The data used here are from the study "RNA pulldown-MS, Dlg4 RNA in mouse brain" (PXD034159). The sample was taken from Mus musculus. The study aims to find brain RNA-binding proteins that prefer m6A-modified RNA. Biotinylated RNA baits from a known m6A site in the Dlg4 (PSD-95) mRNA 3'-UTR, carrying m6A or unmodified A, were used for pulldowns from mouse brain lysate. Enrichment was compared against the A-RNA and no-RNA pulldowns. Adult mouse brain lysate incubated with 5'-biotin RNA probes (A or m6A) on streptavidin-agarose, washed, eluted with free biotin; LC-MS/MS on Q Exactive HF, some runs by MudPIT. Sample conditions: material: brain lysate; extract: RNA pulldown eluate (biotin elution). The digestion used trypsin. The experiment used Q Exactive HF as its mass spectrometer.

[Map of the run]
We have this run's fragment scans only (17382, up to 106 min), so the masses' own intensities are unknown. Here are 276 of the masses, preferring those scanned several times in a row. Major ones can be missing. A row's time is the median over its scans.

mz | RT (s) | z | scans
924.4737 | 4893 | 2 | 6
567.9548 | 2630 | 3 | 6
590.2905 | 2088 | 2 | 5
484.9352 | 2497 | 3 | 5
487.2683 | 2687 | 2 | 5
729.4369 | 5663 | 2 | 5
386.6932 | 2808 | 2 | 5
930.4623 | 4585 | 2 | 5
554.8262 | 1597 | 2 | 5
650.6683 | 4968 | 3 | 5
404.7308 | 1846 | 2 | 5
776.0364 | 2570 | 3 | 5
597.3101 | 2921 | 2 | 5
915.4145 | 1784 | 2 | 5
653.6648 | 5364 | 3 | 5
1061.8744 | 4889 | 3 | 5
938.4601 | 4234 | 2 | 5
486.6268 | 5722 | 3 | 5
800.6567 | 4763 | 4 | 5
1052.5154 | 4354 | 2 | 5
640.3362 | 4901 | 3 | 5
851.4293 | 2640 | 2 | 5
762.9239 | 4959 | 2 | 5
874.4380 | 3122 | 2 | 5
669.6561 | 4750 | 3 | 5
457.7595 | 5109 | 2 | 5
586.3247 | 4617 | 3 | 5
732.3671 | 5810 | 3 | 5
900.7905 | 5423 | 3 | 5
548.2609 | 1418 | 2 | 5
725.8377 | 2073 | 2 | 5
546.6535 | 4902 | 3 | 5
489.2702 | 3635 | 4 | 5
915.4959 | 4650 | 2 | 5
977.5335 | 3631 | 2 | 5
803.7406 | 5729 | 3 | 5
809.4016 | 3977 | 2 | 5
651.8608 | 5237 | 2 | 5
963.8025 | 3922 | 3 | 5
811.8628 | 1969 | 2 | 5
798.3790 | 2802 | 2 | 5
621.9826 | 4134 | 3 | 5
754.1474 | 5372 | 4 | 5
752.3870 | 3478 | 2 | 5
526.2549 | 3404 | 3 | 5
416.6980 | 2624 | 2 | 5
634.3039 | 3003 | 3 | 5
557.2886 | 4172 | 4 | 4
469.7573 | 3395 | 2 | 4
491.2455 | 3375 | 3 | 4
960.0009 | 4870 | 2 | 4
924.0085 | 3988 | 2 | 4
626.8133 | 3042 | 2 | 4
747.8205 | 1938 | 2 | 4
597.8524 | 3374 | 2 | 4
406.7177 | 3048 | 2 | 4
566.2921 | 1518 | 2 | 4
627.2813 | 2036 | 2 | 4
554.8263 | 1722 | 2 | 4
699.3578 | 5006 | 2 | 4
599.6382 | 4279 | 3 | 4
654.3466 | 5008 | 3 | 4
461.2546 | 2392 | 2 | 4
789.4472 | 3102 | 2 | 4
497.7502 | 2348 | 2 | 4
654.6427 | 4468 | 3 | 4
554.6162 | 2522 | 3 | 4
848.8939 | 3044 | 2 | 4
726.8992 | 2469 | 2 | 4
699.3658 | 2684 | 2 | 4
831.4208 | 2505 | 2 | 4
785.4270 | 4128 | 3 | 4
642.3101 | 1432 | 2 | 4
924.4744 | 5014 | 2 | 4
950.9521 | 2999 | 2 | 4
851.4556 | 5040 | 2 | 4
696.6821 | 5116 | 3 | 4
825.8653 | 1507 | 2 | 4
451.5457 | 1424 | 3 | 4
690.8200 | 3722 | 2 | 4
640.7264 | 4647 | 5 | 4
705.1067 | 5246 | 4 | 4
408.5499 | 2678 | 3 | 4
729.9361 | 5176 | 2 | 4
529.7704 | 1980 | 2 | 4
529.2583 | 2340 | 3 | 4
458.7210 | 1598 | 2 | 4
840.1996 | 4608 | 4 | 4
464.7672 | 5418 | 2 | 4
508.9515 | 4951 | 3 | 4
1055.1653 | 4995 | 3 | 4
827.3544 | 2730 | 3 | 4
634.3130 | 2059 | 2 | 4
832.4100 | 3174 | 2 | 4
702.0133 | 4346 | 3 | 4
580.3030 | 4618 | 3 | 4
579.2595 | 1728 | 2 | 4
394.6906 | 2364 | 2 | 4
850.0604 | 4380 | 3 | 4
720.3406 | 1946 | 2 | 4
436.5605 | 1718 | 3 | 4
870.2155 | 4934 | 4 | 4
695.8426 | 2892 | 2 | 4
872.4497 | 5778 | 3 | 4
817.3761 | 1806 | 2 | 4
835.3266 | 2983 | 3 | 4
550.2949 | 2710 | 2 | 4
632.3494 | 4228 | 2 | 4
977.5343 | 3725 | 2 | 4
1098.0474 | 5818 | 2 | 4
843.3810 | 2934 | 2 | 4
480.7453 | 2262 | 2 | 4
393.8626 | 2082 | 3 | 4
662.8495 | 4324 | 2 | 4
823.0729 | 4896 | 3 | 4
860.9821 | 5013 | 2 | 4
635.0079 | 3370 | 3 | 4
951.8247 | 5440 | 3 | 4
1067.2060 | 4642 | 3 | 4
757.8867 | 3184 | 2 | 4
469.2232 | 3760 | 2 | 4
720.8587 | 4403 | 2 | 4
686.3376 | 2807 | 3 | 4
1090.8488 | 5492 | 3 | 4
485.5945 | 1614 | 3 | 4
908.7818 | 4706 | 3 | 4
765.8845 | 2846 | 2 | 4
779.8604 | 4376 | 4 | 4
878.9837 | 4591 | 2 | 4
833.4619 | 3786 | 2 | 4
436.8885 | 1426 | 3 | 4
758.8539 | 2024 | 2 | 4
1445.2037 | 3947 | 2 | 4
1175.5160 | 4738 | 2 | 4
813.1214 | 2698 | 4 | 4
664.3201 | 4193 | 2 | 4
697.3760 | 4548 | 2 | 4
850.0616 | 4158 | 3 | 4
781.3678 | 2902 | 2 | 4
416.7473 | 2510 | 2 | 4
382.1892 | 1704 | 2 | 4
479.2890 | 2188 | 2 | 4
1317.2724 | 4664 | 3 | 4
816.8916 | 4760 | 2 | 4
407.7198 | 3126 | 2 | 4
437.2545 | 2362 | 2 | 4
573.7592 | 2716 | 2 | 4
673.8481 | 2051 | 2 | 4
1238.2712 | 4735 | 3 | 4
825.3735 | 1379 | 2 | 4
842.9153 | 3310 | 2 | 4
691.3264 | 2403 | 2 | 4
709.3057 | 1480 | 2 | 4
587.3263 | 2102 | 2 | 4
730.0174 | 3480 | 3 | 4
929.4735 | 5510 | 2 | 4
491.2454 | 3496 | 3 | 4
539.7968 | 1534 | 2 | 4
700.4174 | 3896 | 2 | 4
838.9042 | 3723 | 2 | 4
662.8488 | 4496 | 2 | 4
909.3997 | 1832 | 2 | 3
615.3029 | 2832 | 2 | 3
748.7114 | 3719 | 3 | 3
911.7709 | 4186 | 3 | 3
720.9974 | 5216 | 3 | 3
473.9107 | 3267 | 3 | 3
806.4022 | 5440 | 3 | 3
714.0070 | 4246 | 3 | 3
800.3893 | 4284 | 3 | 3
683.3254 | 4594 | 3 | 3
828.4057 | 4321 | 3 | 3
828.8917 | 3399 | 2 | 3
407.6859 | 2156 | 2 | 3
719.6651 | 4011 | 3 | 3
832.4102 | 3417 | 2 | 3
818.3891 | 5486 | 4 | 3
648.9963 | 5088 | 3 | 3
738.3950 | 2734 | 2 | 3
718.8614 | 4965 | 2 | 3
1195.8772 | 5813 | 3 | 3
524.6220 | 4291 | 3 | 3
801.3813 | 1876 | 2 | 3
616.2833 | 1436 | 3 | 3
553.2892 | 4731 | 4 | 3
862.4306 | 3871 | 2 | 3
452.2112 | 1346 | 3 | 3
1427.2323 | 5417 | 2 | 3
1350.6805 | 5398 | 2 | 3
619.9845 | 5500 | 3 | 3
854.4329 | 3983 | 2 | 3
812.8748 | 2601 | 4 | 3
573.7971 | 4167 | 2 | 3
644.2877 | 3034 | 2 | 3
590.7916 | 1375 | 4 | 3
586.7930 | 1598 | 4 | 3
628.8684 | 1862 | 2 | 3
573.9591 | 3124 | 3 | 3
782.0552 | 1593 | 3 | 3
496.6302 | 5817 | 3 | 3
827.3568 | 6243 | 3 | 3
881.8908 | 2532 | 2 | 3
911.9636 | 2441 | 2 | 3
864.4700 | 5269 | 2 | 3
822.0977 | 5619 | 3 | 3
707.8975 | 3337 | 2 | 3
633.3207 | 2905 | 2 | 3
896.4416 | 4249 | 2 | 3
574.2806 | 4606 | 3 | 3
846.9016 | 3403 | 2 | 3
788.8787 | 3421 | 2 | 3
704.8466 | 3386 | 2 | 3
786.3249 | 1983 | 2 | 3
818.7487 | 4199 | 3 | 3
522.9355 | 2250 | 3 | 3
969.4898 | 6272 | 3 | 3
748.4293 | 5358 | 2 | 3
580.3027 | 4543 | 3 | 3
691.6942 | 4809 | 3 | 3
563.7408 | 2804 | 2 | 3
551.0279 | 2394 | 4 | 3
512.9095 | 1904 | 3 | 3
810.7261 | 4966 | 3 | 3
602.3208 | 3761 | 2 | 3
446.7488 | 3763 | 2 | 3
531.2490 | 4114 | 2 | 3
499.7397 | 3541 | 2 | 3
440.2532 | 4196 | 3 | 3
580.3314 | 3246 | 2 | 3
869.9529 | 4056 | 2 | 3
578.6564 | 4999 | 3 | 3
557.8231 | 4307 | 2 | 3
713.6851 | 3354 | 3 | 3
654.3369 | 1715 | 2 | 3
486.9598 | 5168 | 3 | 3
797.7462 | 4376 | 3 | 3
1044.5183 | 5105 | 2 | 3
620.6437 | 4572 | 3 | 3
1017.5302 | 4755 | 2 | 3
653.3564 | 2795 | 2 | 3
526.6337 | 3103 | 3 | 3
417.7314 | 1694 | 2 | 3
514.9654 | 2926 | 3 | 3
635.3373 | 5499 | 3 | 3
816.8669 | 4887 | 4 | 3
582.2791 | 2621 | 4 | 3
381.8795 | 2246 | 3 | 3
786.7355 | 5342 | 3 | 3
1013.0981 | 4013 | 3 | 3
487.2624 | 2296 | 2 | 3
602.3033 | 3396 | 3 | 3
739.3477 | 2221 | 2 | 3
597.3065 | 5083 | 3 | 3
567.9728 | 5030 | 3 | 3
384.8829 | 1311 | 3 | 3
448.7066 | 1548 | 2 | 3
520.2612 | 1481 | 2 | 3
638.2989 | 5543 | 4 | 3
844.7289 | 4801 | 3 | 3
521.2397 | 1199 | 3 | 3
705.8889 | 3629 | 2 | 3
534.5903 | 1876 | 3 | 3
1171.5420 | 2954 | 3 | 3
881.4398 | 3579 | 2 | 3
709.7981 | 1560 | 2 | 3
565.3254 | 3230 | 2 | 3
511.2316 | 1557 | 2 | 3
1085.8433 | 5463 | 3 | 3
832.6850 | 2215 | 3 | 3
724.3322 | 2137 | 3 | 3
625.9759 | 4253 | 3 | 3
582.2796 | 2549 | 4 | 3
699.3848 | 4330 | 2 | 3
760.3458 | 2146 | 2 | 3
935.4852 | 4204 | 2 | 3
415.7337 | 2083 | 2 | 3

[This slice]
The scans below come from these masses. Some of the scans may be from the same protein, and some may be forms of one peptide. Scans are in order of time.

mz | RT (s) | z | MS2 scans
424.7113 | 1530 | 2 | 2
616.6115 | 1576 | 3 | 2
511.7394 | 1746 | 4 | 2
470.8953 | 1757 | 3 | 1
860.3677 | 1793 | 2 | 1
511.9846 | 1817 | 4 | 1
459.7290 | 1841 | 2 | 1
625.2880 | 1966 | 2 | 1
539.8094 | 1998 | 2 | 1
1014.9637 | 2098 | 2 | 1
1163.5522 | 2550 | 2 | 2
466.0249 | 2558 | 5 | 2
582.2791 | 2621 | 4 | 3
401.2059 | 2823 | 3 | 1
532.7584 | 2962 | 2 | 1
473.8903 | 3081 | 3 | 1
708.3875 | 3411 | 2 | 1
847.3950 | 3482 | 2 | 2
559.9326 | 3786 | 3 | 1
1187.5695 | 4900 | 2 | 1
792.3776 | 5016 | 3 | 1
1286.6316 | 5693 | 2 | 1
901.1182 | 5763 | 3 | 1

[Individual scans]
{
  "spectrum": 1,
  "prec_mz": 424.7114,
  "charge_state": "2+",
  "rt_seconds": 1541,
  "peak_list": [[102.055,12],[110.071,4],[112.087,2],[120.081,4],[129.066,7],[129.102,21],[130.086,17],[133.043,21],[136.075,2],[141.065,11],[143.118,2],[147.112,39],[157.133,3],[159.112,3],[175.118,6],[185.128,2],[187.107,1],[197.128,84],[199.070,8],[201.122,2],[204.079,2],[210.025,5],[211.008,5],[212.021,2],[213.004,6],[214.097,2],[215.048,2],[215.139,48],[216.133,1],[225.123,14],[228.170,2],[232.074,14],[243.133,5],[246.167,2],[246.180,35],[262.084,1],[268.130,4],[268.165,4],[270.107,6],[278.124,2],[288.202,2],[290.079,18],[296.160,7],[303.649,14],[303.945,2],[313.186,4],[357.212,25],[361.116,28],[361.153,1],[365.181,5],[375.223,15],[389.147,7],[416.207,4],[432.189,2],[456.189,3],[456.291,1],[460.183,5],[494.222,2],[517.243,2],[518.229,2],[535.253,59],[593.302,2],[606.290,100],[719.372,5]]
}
Proposed peptide: ELAC(cam)EVK (0.99)
Source protein: Myosin-10 (Myh10, Q61879)
Identified fragments:
y1 147.11
y2 246.18
y3 375.22
y4 535.25
y4 2+ 268.13
y5 606.29
y5 2+ 303.65
y6 719.37
b2 243.13
y1-H2O 129.10
y1-NH3 130.09
y2-H2O 228.17
y3-H2O 357.21
y4-H2O 517.24
y4-NH3 518.23
b2-H2O 225.12
b3-H2O 296.16
b4-H2O 456.19
a1 102.06
a2 215.14
int LA-CO 157.13
int LA 185.13
int AC(cam)-CO 204.08
int AC(cam) 232.07
int C(cam)E-CO 262.08
int C(cam)E 290.08
int AC(cam)E 361.12
int C(cam)EV 389.15
int AC(cam)EV 460.18
imm(C(cam)) 133.04

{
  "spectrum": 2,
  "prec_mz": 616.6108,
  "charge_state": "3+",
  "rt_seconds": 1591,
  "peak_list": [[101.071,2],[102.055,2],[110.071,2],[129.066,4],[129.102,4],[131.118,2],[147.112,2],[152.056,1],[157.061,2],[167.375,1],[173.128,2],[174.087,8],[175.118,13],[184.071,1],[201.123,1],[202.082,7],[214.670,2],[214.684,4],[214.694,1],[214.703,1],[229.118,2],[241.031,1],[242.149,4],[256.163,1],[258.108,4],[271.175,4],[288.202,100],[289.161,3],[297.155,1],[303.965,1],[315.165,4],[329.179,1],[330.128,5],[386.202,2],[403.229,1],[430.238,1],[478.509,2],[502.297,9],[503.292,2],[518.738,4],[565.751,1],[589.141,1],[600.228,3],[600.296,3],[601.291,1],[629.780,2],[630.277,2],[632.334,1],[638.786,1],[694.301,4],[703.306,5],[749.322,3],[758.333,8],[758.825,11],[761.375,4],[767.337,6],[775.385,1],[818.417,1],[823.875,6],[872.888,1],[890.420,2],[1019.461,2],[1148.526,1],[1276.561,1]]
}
Proposed peptide: NSLQEQ(deam)QEEEEEARK (0.55) or NSLQEQQ(deam)EEEEEARK (0.45)
Source protein: Myosin-10 (Myh10, Q61879)
Identified fragments for the leading candidate:
y1 147.11
y4 503.29
y5 632.33
y6 761.38
y7 890.42
y8 1019.46
y10 1276.56
y10 2+ 638.79
y11 2+ 703.31
y12 2+ 767.34
y13 2+ 823.88
b2 202.08
b3 315.17
y1-H2O 129.10
y9-NH3 2+ 565.75
y10-H2O 2+ 629.78
y10-NH3 2+ 630.28
y11-H2O 2+ 694.30
y12-H2O 2+ 758.33
y12-NH3 2+ 758.83
b2-H2O 184.07
b3-H2O 297.16
a2 174.09
int SLQ 329.18
int EEA 330.13
imm(Q) 101.07
imm(E) 102.06

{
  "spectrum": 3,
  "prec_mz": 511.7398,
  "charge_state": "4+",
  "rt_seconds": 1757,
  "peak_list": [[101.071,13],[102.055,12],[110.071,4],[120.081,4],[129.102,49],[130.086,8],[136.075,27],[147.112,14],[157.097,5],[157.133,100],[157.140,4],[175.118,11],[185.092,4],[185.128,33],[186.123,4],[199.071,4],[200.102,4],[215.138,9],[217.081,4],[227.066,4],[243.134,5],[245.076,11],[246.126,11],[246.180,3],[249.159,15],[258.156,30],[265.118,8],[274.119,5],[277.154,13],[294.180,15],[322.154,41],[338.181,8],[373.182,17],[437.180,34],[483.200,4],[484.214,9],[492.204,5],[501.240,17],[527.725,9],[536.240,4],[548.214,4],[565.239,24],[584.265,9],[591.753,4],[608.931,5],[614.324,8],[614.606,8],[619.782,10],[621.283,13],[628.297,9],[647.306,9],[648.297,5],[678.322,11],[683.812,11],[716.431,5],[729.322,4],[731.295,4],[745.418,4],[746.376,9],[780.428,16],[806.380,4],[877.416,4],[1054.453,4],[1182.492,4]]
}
Proposed peptide: ALEDETKNHEAQIQDM(ox)R (0.99)
Source protein: Myosin-10 (Myh10, Q61879)
Identified fragments:
y1 175.12
y2 322.15
y3 437.18
y4 565.24
y5 678.32
y6 806.38
y7 877.42
b2 185.13
b10 2+ 584.27
b11 2+ 619.78
b12 2+ 683.81
y2-CH4SO 258.16
y3-CH4SO 373.18
y4-CH4SO 501.24
y4-NH3 548.21
y4-H2O 2+ 274.12
y5-CH4SO 614.32
a2 157.13
imm(Q) 101.07
imm(E) 102.06
imm(H) 110.07

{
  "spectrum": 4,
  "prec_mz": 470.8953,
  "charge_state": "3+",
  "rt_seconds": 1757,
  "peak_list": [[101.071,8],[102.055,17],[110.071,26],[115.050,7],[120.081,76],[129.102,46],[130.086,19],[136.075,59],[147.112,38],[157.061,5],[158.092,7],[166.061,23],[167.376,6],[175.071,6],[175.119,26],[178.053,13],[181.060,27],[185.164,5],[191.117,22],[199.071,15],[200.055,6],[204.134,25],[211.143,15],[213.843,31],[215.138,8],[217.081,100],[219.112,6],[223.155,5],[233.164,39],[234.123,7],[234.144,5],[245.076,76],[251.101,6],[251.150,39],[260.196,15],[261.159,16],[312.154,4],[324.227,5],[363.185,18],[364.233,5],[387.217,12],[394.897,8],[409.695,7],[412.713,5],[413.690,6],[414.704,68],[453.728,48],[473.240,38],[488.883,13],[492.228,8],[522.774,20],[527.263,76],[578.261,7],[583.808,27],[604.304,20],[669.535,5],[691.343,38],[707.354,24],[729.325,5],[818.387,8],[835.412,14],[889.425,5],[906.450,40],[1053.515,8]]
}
Proposed peptide: DEIFAQSKESEK (0.99)
Source protein: Myosin-10 (Myh10, Q61879)
Identified fragments:
y1 147.11
y3 363.19
y4 492.23
y6 707.35
y7 835.41
y8 906.45
y8 2+ 453.73
y9 1053.52
y9 2+ 527.26
y10 2+ 583.81
b2 245.08
y1-H2O 129.10
y1-NH3 130.09
y7-NH3 818.39
y7-NH3 2+ 409.70
y8-NH3 889.43
a2 217.08
int FA-CO 191.12
int FA 219.11
int IF-CO 233.16
int IF 261.16
imm(Q) 101.07
imm(E) 102.06
imm(F) 120.08

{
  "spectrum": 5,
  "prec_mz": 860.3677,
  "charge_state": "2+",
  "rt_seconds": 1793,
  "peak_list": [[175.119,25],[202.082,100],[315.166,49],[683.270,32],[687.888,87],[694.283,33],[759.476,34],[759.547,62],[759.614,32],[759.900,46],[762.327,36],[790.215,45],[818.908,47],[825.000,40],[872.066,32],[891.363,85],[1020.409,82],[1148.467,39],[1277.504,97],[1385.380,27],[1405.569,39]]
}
Proposed peptide: NSLQEQQ(deam)EEEEEAR (0.98)
Source protein: Myosin-10 (Myh10, Q61879)
Identified fragments:
y1 175.12
y6 762.33
y7 891.36
y8 1020.41
y9 1148.47
y10 1277.50
y11 1405.57
b2 202.08
b3 315.17
y11-H2O 2+ 694.28

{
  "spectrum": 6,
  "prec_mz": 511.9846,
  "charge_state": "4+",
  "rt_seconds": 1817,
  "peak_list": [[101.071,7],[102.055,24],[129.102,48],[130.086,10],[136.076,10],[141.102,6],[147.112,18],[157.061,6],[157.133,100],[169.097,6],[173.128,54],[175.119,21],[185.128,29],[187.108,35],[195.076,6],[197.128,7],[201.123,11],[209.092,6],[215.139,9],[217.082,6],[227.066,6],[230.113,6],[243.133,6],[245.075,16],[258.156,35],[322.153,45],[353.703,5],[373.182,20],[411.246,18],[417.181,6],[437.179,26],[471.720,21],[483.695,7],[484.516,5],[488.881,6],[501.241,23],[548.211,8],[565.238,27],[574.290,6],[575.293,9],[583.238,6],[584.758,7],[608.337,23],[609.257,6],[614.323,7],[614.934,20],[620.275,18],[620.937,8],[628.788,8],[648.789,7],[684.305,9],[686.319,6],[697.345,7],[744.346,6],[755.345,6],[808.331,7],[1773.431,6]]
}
Against scan 3, the neutral mass is about 0.98 Da heavier. The peaks in common include that scan's b2, y1, y2, y3 and y4. Moved by the same mass, divided by the ion's charge: that scan's b10 2+ to 584.76, b11 2+ to 620.28, b12 2+ to 684.31.
Proposed peptide: ALEDETKN(deam)HEAQIQDM(ox)R (0.90)
Source protein: Myosin-10 (Myh10, Q61879)
Identified fragments:
y1 175.12
y2 322.15
y3 437.18
y4 565.24
y12 2+ 744.35
y15 3+ 620.94
b2 185.13
b10 2+ 584.76
b11 2+ 620.28
b12 2+ 684.31
y2-CH4SO 258.16
y3-CH4SO 373.18
y4-CH4SO 501.24
y4-NH3 548.21
y5-CH4SO 614.32
a2 157.13
imm(Q) 101.07
imm(E) 102.06

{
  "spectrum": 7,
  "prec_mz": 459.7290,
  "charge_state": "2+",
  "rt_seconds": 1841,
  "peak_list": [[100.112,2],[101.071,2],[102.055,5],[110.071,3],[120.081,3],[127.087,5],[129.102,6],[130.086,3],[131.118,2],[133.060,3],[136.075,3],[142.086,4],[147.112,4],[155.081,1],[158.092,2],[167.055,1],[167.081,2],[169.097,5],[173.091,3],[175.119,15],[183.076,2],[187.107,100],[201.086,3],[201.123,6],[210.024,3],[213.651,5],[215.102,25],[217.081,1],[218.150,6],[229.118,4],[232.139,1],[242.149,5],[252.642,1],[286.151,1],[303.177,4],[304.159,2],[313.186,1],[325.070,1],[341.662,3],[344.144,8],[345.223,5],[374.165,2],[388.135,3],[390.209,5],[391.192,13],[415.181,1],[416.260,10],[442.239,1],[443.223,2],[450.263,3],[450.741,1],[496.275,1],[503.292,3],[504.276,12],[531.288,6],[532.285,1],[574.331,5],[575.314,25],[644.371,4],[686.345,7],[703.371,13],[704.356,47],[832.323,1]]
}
Proposed peptide: DVEALSQ(deam)R (0.90)
Source protein: Myosin-10 (Myh10, Q61879)
Identified fragments:
y1 175.12
y2 304.16
y3 391.19
y4 504.28
y4 2+ 252.64
y5 575.31
y6 704.36
b2 215.10
b3 344.14
b4 415.18
y1-NH3 158.09
y2-H2O 286.15
y3-NH3 374.17
y6-H2O 686.35
a2 187.11
int EA-CO 173.09
int EA-H2O 183.08
int EA 201.09
int LS 201.12
int SQ(deam) 217.08
int VE 229.12
imm(E) 102.06

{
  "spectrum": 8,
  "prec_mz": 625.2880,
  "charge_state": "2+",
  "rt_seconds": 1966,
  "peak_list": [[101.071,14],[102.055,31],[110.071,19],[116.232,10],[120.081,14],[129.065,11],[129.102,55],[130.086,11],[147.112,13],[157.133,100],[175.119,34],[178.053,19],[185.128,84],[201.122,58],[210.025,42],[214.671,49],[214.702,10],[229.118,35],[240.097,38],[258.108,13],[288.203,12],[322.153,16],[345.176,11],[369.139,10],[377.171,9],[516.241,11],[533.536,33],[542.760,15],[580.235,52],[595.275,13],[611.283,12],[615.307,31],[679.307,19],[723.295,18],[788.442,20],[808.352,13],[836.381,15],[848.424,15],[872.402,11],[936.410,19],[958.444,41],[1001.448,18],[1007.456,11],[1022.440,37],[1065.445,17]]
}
Proposed peptide: ALEQQ(deam)VEEM(ox)R (0.98)
Source protein: Myosin-10 (Myh10, Q61879)
Identified fragments:
y1 175.12
y2 322.15
y4 580.24
y5 679.31
y6 808.35
y7 936.41
y8 1065.45
b2 185.13
y4-CH4SO 516.24
y5-CH4SO 615.31
y8-CH4SO 1001.45
a2 157.13
imm(Q) 101.07
imm(E) 102.06

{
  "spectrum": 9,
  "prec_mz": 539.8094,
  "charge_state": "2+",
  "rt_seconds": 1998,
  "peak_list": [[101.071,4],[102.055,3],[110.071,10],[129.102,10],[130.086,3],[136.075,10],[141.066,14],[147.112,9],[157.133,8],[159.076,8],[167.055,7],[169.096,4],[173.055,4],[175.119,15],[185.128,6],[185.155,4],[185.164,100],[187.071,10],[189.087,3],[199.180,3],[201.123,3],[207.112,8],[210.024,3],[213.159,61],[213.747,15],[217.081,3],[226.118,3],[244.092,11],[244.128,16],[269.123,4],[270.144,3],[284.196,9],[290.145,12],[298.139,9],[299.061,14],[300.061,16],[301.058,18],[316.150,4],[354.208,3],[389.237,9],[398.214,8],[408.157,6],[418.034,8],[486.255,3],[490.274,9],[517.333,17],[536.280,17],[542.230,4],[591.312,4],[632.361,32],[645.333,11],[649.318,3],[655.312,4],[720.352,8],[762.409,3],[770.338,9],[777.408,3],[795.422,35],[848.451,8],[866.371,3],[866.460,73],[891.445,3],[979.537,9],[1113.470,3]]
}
Proposed peptide: VLAYDKLEK (0.99)
Source protein: Myosin-10 (Myh10, Q61879)
Identified fragments:
y1 147.11
y3 389.24
y4 517.33
y5 632.36
y6 795.42
y6 2+ 398.21
y7 866.46
y8 979.54
y8 2+ 490.27
b2 213.16
b3 284.20
y1-H2O 129.10
y1-NH3 130.09
y6-H2O 777.41
y7-H2O 848.45
a2 185.16
int LA-CO 157.13
int LA 185.13
int DK 244.13
int DKLE 486.26
imm(E) 102.06
imm(Y) 136.08

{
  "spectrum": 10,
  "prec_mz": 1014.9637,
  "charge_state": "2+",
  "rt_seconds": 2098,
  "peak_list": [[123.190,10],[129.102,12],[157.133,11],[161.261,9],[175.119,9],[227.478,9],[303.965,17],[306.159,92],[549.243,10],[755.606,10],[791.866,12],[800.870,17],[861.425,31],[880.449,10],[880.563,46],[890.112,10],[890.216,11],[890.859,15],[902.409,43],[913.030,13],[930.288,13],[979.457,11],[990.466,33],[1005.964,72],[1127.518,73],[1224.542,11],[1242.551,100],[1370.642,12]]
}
Against scan 6, this peptide measures about 16.00 Da lighter. Recurring here: scan 6's y1. Shifted by that mass: that scan's y2 to 306.16, y4 to 549.24.
Proposed peptide: ALEDETKN(deam)HEAQIQDMR (0.99)
Source protein: Myosin-10 (Myh10, Q61879)
Identified fragments:
y1 175.12
y2 306.16
y4 549.24
y7 861.43
y8 990.47
y9 1127.52
y10 1242.55
y11 1370.64
y13 2+ 800.87
y16 2+ 979.46
b8 902.41
y10-H2O 1224.54
y13-H2O 2+ 791.87
a2 157.13
p-H2O 2+ 1005.96

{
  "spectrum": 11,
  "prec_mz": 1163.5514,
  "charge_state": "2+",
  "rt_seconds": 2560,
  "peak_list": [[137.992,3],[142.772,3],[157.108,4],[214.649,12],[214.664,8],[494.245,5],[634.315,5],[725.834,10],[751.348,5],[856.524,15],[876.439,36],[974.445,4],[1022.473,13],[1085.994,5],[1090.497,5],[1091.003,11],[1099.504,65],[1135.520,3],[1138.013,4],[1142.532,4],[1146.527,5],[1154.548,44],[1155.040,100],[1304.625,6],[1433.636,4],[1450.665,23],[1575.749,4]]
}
Proposed peptide: RHAEQERDELADEIANSASGK (0.90)
Source protein: Myosin-10 (Myh10, Q61879)
Identified fragments:
y7 634.32
y9 876.44
y13 1304.63
y15 1575.75
b4 494.25
b6 751.35
b8 1022.47
b12 1450.67
b12 2+ 725.83
b20 2+ 1090.50
y10-NH3 974.45
b12-NH3 1433.64
p-H2O 2+ 1154.55
p-NH3 2+ 1155.04
b20 2+ isotope 1091.00

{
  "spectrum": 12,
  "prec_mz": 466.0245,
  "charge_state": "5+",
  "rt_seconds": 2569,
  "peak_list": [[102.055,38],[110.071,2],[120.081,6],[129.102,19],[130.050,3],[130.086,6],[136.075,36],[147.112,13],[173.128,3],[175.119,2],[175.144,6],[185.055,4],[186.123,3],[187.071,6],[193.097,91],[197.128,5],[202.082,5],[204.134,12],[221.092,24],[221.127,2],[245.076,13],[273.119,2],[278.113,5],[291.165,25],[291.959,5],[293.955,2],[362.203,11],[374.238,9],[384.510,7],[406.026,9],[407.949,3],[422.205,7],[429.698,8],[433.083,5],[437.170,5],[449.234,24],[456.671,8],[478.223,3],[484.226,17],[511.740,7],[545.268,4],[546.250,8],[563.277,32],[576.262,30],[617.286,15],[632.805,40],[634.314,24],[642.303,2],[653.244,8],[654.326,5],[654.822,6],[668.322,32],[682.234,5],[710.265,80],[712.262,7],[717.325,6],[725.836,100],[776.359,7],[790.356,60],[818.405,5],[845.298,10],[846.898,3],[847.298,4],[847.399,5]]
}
Proposed peptide: RHAEQERDELADEIANSASGK (0.99)
Source protein: Myosin-10 (Myh10, Q61879)
Identified fragments:
y1 147.11
y2 204.13
y3 291.17
y4 362.20
y5 449.23
y6 563.28
y7 634.31
b8 2+ 511.74
b9 2+ 576.26
b9 3+ 384.51
b10 2+ 632.81
b10 3+ 422.21
b11 2+ 668.32
b12 2+ 725.84
b12 3+ 484.23
b13 2+ 790.36
b14 2+ 846.90
y1-H2O 129.10
y1-NH3 130.09
y2-H2O 186.12
y6-H2O 545.27
y6-NH3 546.25
y7-NH3 617.29
b12-NH3 2+ 717.33
int AD 187.07
int NS 202.08
int DE 245.08
int ANS 273.12
imm(E) 102.06
imm(H) 110.07
b14 2+ isotope 847.40

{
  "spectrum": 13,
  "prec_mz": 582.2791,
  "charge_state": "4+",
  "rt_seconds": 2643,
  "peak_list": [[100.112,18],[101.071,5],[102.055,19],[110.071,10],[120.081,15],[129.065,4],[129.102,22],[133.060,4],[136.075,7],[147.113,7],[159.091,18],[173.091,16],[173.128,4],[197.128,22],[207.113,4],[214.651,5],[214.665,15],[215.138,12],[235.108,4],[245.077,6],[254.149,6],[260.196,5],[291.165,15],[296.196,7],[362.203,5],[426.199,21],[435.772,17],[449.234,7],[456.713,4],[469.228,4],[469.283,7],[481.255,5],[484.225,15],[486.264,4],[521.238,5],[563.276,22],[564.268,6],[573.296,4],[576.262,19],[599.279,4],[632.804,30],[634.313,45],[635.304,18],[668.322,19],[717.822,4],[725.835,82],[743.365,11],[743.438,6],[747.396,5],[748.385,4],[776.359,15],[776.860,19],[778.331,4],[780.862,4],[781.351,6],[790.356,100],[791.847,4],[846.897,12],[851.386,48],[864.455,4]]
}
Same neutral mass as scan 12, at another charge. The peaks in common include scan 12's b13 2+, b14 2+, y1, y3, y4, y5, y6 and y7.
Proposed peptide: RHAEQERDELADEIANSASGK (0.99)
Source protein: Myosin-10 (Myh10, Q61879)
Identified fragments:
y1 147.11
y3 291.17
y4 362.20
y5 449.23
y6 563.28
y7 634.31
y8 747.40
b9 2+ 576.26
b10 2+ 632.80
b11 2+ 668.32
b12 2+ 725.84
b12 3+ 484.23
b13 2+ 790.36
b14 2+ 846.90
y1-H2O 129.10
y4-NH3 2+ 173.09
b13-H2O 2+ 781.35
int DE 245.08
imm(Q) 101.07
imm(E) 102.06
imm(H) 110.07

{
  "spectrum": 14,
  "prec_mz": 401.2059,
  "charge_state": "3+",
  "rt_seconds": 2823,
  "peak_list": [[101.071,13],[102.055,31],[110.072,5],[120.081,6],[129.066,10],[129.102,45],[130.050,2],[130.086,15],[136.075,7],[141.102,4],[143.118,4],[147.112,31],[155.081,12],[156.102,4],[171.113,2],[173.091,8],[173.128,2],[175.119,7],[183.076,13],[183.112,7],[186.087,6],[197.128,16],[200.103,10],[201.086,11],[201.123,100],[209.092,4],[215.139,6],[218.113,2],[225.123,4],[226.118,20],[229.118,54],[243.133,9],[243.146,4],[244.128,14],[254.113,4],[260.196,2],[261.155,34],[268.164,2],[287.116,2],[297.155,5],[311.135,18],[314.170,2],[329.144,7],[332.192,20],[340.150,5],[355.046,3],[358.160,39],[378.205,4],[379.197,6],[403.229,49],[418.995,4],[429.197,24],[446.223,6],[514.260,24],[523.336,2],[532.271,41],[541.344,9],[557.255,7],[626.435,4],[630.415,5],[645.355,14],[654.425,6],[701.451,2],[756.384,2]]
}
Proposed peptide: DLEAQIEAANK (0.99)
Source protein: Myosin-10 (Myh10, Q61879)
Identified fragments:
y1 147.11
y2 261.16
y3 332.19
y4 403.23
y5 532.27
y6 645.36
b2 229.12
b3 358.16
b4 429.20
b5 557.26
y1-H2O 129.10
y1-NH3 130.09
y2-H2O 243.15
y2-NH3 244.13
y5-H2O 514.26
y7-NH3 756.38
y7-H2O 2+ 378.21
b3-H2O 340.15
a2 201.12
int EA-CO 173.09
int EA-H2O 183.08
int AN 186.09
int AQ 200.10
int EA 201.09
int LE-CO 215.14
int LE-H2O 225.12
int LE 243.13
int EAQ-H2O 311.14
int LEA 314.17
int EAQ 329.14
imm(Q) 101.07
imm(E) 102.06

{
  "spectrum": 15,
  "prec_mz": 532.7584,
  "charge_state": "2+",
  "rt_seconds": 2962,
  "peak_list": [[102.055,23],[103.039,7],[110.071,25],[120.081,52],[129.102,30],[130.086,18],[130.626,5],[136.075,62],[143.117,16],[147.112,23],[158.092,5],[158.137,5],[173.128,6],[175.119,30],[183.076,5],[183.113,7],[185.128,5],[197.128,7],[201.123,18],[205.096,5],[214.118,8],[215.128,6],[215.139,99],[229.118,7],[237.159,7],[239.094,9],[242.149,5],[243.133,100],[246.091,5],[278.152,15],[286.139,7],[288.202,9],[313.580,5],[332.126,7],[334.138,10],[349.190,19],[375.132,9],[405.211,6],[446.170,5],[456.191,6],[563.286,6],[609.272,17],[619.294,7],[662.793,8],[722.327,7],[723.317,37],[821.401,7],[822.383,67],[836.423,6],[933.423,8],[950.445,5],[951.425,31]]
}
Proposed peptide: LEVNMQ(deam)AMK (0.90) or LEVN(deam)MQAMK (0.05)
Source protein: Myosin-10 (Myh10, Q61879)
Identified fragments for the leading candidate:
y1 147.11
y2 278.15
y3 349.19
y5 609.27
y6 723.32
y7 822.38
y8 951.43
b2 243.13
y1-H2O 129.10
y1-NH3 130.09
y8-H2O 933.42
a2 215.14
int EV-CO 201.12
int VN 214.12
int EV 229.12
int NM 246.09
int MQ(deam)A 332.13
int NMQ(deam) 375.13
int NMQ(deam)A 446.17
imm(E) 102.06

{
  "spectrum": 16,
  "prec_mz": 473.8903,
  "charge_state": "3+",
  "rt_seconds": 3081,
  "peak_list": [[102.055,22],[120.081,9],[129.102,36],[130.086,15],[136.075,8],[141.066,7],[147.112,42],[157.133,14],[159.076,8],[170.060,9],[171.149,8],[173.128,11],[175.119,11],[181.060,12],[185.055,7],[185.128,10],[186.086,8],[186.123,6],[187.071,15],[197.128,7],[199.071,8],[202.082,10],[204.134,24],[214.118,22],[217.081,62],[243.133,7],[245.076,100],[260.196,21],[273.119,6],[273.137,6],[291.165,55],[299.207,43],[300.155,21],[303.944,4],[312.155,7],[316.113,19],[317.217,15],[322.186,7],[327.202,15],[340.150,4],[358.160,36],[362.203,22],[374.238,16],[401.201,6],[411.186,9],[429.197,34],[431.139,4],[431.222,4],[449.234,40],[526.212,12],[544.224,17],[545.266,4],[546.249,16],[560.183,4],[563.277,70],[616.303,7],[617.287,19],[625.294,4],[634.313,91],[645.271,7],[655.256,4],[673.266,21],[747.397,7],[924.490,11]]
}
Compared with scan 12, the neutral mass is about 906.44 Da lighter. Shared peaks include scan 12's y1, y2, y3, y4, y5, y6 and y7.
Proposed peptide: DELADEIANSASGK (0.99)
Source protein: Myosin-10 (Myh10, Q61879)
Identified fragments:
y1 147.11
y2 204.13
y3 291.17
y4 362.20
y5 449.23
y6 563.28
y7 634.31
y8 747.40
b2 245.08
b3 358.16
b4 429.20
b5 544.22
b6 673.27
y1-H2O 129.10
y1-NH3 130.09
y2-H2O 186.12
y5-H2O 431.22
y6-H2O 545.27
y6-NH3 546.25
y6-H2O 2+ 273.14
y7-H2O 616.30
y7-NH3 617.29
b3-H2O 340.15
b4-H2O 411.19
b5-H2O 526.21
b6-H2O 655.26
a2 217.08
a4 401.20
a6 645.27
int SA-H2O 141.07
int LA-CO 157.13
int SA 159.08
int LA 185.13
int AN 186.09
int AD 187.07
int NS 202.08
int EL 243.13
int ANS 273.12
int LAD 300.16
int ADE 316.11
imm(E) 102.06

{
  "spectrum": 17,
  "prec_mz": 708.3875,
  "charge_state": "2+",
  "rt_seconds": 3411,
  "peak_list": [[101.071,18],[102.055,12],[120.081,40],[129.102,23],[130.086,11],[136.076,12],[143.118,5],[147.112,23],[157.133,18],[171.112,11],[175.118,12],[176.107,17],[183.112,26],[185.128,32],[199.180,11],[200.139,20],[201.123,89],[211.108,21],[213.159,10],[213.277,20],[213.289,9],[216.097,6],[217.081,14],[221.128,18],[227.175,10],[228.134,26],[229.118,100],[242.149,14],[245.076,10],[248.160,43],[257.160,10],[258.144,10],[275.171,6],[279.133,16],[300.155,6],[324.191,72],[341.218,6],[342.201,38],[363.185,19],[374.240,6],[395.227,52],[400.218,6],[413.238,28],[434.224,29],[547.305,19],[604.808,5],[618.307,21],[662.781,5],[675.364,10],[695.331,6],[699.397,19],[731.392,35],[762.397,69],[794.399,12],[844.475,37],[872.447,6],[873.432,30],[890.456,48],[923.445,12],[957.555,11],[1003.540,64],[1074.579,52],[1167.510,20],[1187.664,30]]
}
Proposed peptide: Q(deam)VLALQSQLADTK (0.99)
Source protein: Myosin-10 (Myh10, Q61879)
Identified fragments:
y1 147.11
y2 248.16
y3 363.19
y4 434.22
y5 547.31
y6 675.36
y7 762.40
y8 890.46
y9 1003.54
y10 1074.58
y11 1187.66
b2 229.12
b3 342.20
b4 413.24
y1-H2O 129.10
y1-NH3 130.09
y8-H2O 872.45
y8-NH3 873.43
b2-H2O 211.11
b3-H2O 324.19
b4-H2O 395.23
a1 102.06
a2 201.12
int LA-CO 157.13
int LA 185.13
int VL 213.16
int QS 216.10
int DT 217.08
int LQ 242.15
int LAD 300.16
int ALQS 400.22
imm(Q) 101.07

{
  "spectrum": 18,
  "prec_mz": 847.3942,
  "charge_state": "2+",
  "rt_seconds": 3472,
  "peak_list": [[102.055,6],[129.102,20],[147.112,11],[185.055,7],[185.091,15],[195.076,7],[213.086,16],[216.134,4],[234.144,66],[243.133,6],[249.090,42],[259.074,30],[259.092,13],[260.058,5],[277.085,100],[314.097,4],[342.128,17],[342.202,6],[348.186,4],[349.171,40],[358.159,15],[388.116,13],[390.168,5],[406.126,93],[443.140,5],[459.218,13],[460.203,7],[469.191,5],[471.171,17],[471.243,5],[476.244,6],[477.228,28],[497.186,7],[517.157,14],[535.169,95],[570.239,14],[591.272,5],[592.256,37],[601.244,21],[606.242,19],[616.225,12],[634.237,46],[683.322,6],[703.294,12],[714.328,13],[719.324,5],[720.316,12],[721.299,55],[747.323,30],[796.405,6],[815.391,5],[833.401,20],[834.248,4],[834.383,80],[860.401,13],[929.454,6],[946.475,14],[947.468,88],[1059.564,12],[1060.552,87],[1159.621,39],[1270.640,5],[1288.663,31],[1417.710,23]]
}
Proposed peptide: M(ox)EEEVLLLEDQN(deam)SK (0.95)
Source protein: Myosin-10 (Myh10, Q61879)
Identified fragments:
y1 147.11
y2 234.14
y3 349.17
y4 477.23
y5 592.26
y6 721.30
y7 834.38
y8 947.47
y9 1060.55
y10 1159.62
y11 1288.66
y12 1417.71
b2 277.09
b3 406.13
b4 535.17
b5 634.24
b6 747.32
b7 860.40
y1-H2O 129.10
y2-H2O 216.13
y4-H2O 459.22
y4-NH3 460.20
y6-H2O 703.29
y8-H2O 929.45
y11-H2O 1270.64
b2-CH4SO 213.09
b2-H2O 259.07
b3-CH4SO 342.13
b3-H2O 388.12
b4-CH4SO 471.17
b4-H2O 517.16
b5-CH4SO 570.24
b5-H2O 616.23
b6-CH4SO 683.32
b7-CH4SO 796.41
a2 249.09
a5 606.24
a6 719.32
p-CH4SO 2+ 815.39
int LE 243.13
int EE 259.09
int EVL 342.20
int EEV 358.16
int EEVL 471.24
imm(E) 102.06

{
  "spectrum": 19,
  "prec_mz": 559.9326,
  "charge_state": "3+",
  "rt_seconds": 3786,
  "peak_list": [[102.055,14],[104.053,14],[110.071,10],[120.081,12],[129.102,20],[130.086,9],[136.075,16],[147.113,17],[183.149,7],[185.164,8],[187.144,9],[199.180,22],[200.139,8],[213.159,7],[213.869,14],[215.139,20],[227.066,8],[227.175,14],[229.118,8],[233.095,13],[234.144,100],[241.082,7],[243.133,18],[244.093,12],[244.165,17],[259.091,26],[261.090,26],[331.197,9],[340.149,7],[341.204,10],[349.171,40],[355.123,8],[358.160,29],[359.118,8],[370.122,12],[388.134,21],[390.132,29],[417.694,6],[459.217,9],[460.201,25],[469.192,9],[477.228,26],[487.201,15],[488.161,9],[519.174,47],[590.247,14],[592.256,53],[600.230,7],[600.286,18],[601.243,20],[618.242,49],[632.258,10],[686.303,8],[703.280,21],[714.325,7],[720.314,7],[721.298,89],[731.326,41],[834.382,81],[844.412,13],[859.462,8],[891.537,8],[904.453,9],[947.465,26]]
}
Against scan 18, the neutral mass is about 16.00 Da lighter. Shared peaks include scan 18's y1, y2, y3, y4, y5, y6, y7 and y8. Moved by the same mass: scan 18's b2 to 261.09, b3 to 390.13, b4 to 519.17, b5 to 618.24, b6 to 731.33.
Proposed peptide: MEEEVLLLEDQN(deam)SK (0.99)
Source protein: Myosin-10 (Myh10, Q61879)
Identified fragments:
y1 147.11
y2 234.14
y3 349.17
y4 477.23
y5 592.26
y6 721.30
y7 834.38
y7 2+ 417.69
y8 947.47
b2 261.09
b3 390.13
b4 519.17
b5 618.24
b6 731.33
b7 844.41
y1-H2O 129.10
y1-NH3 130.09
y4-H2O 459.22
y4-NH3 460.20
b5-H2O 600.23
a2 233.10
a5 590.25
int VL-CO 185.16
int LL-CO 199.18
int VL 213.16
int LE-CO 215.14
int LL 227.18
int EV 229.12
int EE-H2O 241.08
int LE 243.13
int DQ 244.09
int EE 259.09
int EEV-H2O 340.15
int EEV 358.16
int DQN(deam) 359.12
int EEE-H2O 370.12
int EEE 388.13
int EEEV 487.20
int EDQN(deam) 488.16
imm(E) 102.06
imm(M) 104.05

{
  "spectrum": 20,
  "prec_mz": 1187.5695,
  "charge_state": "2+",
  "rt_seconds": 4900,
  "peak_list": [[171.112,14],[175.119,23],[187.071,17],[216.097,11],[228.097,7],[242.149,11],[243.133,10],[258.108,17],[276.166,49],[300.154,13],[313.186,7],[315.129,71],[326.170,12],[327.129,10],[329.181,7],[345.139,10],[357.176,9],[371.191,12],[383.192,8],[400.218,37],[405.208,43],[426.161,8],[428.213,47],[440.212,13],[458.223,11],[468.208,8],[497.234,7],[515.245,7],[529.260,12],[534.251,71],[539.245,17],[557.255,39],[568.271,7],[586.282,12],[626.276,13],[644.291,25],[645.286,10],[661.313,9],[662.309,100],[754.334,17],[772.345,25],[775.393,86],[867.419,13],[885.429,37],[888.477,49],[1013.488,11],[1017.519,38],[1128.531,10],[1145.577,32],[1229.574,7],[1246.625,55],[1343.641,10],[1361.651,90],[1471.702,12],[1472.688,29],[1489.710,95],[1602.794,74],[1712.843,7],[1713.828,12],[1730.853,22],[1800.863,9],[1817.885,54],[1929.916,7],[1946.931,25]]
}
Proposed peptide: DAAGLESQLQDTQELLQEETR (0.99)
Source protein: Myosin-10 (Myh10, Q61879)
Identified fragments:
y1 175.12
y2 276.17
y3 405.21
y4 534.25
y5 662.31
y6 775.39
y7 888.48
y8 1017.52
y9 1145.58
y10 1246.63
y11 1361.65
y12 1489.71
y13 1602.79
y14 1730.85
y15 1817.89
y16 1946.93
b2 187.07
b3 258.11
b4 315.13
b5 428.21
b6 557.26
b7 644.29
b8 772.35
b9 885.43
b10 1013.49
b16 1712.84
y5-NH3 645.29
y11-H2O 1343.64
y12-H2O 1471.70
y12-NH3 1472.69
y14-NH3 1713.83
y15-NH3 1800.86
y16-NH3 1929.92
b6-H2O 539.25
b7-H2O 626.28
b8-H2O 754.33
b9-H2O 867.42
a5 400.22
a6 529.26
int GL 171.11
int SQ 216.10
int QL 242.15
int LE 243.13
int GLE 300.15
int AAGL 313.19
int ESQ-H2O 327.13
int SQL 329.18
int ESQ 345.14
int LQD 357.18
int QEL 371.19
int LESQ 458.22

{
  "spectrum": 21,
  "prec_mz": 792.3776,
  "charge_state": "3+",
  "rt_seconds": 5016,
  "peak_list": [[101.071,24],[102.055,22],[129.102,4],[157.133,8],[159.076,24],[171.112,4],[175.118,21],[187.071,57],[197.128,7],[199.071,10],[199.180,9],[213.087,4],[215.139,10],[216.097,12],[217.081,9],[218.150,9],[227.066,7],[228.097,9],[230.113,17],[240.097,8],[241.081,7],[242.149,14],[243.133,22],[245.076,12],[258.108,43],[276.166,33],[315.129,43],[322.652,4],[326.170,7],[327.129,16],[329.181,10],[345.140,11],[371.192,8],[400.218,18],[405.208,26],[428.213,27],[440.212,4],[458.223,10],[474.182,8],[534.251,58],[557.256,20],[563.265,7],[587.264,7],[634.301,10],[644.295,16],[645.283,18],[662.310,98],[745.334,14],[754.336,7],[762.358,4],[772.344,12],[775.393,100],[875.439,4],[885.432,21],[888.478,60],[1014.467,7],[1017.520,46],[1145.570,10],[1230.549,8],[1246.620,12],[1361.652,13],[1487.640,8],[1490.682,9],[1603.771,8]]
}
Compared with scan 20, the neutral mass is about 0.99 Da heavier. The peaks in common include that scan's y4, y5, y6, y7, y8, y9, y10 and y11. Shifted by that mass: that scan's b10 to 1014.47, y12 to 1490.68, y13 to 1603.77.
Proposed peptide: DAAGLESQLQ(deam)DTQELLQEETR (0.99)
Source protein: Myosin-10 (Myh10, Q61879)
Identified fragments:
y1 175.12
y2 276.17
y3 405.21
y4 534.25
y5 662.31
y6 775.39
y7 888.48
y8 1017.52
y9 1145.57
y10 1246.62
y11 1361.65
y12 1490.68
y13 1603.77
b2 187.07
b3 258.11
b4 315.13
b5 428.21
b6 557.26
b8 772.34
b9 885.43
b10 1014.47
b12 1230.55
b14 1487.64
y5-NH3 645.28
y5-H2O 2+ 322.65
b3-H2O 240.10
b8-H2O 754.34
a2 159.08
a3 230.11
a5 400.22
int GL 171.11
int ES-H2O 199.07
int LE-CO 215.14
int SQ 216.10
int ES 217.08
int QL 242.15
int LE 243.13
int Q(deam)D 245.08
int ESQ-H2O 327.13
int SQL 329.18
int ESQ 345.14
int QLQ(deam) 371.19
int LESQ 458.22
int Q(deam)DTQ 474.18
imm(Q) 101.07
imm(E) 102.06

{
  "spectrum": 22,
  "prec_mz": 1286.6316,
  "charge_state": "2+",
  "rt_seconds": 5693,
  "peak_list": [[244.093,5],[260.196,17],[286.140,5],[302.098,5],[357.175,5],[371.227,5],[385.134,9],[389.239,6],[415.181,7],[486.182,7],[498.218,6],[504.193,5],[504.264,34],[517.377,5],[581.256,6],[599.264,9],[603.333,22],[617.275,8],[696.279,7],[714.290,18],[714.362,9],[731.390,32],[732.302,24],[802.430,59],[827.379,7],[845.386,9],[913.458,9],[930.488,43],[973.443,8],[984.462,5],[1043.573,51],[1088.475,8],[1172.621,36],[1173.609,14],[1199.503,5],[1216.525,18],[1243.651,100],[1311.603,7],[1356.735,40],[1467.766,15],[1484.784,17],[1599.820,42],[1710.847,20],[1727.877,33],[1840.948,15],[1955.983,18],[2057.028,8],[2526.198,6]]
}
Proposed peptide: LDGETTDLQDQIAELQAQVDELK (0.99)
Source protein: Myosin-10 (Myh10, Q61879)
Identified fragments:
y2 260.20
y3 389.24
y4 504.26
y5 603.33
y6 731.39
y7 802.43
y8 930.49
y9 1043.57
y10 1172.62
y11 1243.65
y12 1356.74
y13 1484.78
y14 1599.82
y15 1727.88
y16 1840.95
y17 1955.98
y18 2057.03
b3 286.14
b4 415.18
b6 617.28
b7 732.30
b8 845.39
b9 973.44
b10 1088.48
b11 1216.53
y3-H2O 371.23
y6-NH3 714.36
y8-NH3 913.46
y13-NH3 1467.77
y15-NH3 1710.85
b5-H2O 498.22
b6-H2O 599.26
b7-H2O 714.29
b8-H2O 827.38
b11-NH3 1199.50
b12-H2O 1311.60
int QD 244.09
int DGE 302.10
int DLQ 357.18

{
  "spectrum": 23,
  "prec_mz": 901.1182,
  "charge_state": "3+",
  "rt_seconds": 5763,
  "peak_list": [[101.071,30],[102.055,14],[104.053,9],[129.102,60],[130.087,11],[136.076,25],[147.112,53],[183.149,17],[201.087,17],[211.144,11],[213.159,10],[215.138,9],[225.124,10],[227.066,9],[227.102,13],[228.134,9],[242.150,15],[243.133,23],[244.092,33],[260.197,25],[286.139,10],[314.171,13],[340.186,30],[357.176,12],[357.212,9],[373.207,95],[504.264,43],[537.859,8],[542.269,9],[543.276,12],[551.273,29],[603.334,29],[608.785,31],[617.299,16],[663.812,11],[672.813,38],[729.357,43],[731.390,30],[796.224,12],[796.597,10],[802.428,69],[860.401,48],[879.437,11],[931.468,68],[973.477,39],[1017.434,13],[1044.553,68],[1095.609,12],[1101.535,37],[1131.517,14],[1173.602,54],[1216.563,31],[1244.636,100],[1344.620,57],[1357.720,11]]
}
Against scan 22, this peptide measures about 129.08 Da heavier. Recurring here: that scan's y2, y4, y5, y6 and y7.
Proposed peptide: KLDGETTDLQDQIAELQ(deam)AQVDELK (0.99)
Source protein: Myosin-10 (Myh10, Q61879)
Identified fragments:
y1 147.11
y2 260.20
y4 504.26
y5 603.33
y6 731.39
y7 802.43
y8 931.47
y9 1044.55
y10 1173.60
y11 1244.64
y12 1357.72
b3 357.21
b5 543.28
b8 860.40
b9 973.48
b10 1101.54
b10 2+ 551.27
b11 1216.56
b11 2+ 608.79
b12 1344.62
b12 2+ 672.81
b13 2+ 729.36
y1-H2O 129.10
y1-NH3 130.09
b3-NH3 340.19
b10-H2O 2+ 542.27
b12-H2O 2+ 663.81
int AE 201.09
int EL-CO 215.14
int EL-H2O 225.12
int QV 228.13
int LQ 242.15
int EL 243.13
int QD 244.09
int LDG 286.14
int IAE 314.17
int DLQ 357.18
imm(Q) 101.07
imm(E) 102.06

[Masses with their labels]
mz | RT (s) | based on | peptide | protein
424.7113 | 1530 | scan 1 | ELAC(cam)EVK | Myh10
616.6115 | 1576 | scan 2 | NSLQEQ(deam)QEEEEEARK (site uncertain) | Myh10
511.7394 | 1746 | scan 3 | ALEDETKNHEAQIQDM(ox)R | Myh10
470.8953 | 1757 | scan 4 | DEIFAQSKESEK | Myh10
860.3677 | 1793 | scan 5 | NSLQEQQ(deam)EEEEEAR | Myh10
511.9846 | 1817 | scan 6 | ALEDETKN(deam)HEAQIQDM(ox)R | Myh10
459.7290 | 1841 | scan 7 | DVEALSQ(deam)R | Myh10
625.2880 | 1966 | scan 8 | ALEQQ(deam)VEEM(ox)R | Myh10
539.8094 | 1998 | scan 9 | VLAYDKLEK | Myh10
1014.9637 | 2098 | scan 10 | ALEDETKN(deam)HEAQIQDMR | Myh10
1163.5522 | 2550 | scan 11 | RHAEQERDELADEIANSASGK | Myh10
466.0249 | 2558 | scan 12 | RHAEQERDELADEIANSASGK | Myh10
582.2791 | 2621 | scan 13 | RHAEQERDELADEIANSASGK | Myh10
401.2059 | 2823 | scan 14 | DLEAQIEAANK | Myh10
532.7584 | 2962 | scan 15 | LEVNMQ(deam)AMK (site uncertain) | Myh10
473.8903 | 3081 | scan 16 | DELADEIANSASGK | Myh10
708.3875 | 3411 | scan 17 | Q(deam)VLALQSQLADTK | Myh10
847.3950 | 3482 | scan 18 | M(ox)EEEVLLLEDQN(deam)SK | Myh10
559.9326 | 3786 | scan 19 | MEEEVLLLEDQN(deam)SK | Myh10
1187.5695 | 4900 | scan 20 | DAAGLESQLQDTQELLQEETR | Myh10
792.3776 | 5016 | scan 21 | DAAGLESQLQ(deam)DTQELLQEETR | Myh10
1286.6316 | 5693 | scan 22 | LDGETTDLQDQIAELQAQVDELK | Myh10
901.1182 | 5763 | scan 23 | KLDGETTDLQDQIAELQ(deam)AQVDELK | Myh10

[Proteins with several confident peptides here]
- Scans 1, 2, 3, 4, 5, 6, 7, 8, 9, 10, 11, 12, 13, 14, 15, 16, 17, 18, 19, 20, 21, 22 and 23: 17 peptides of Myosin-10 (Myh10, Q61879). These scans cover residues 983-996, 1059-1082, 1182-1198, 1235-1241, 1309-1329, 1346-1360, 1365-1377, 1400-1407, 1412-1420, 1536-1545, 1565-1573, 1628-1638, 1669-1680 and 1704-1724 of its 1976 residues.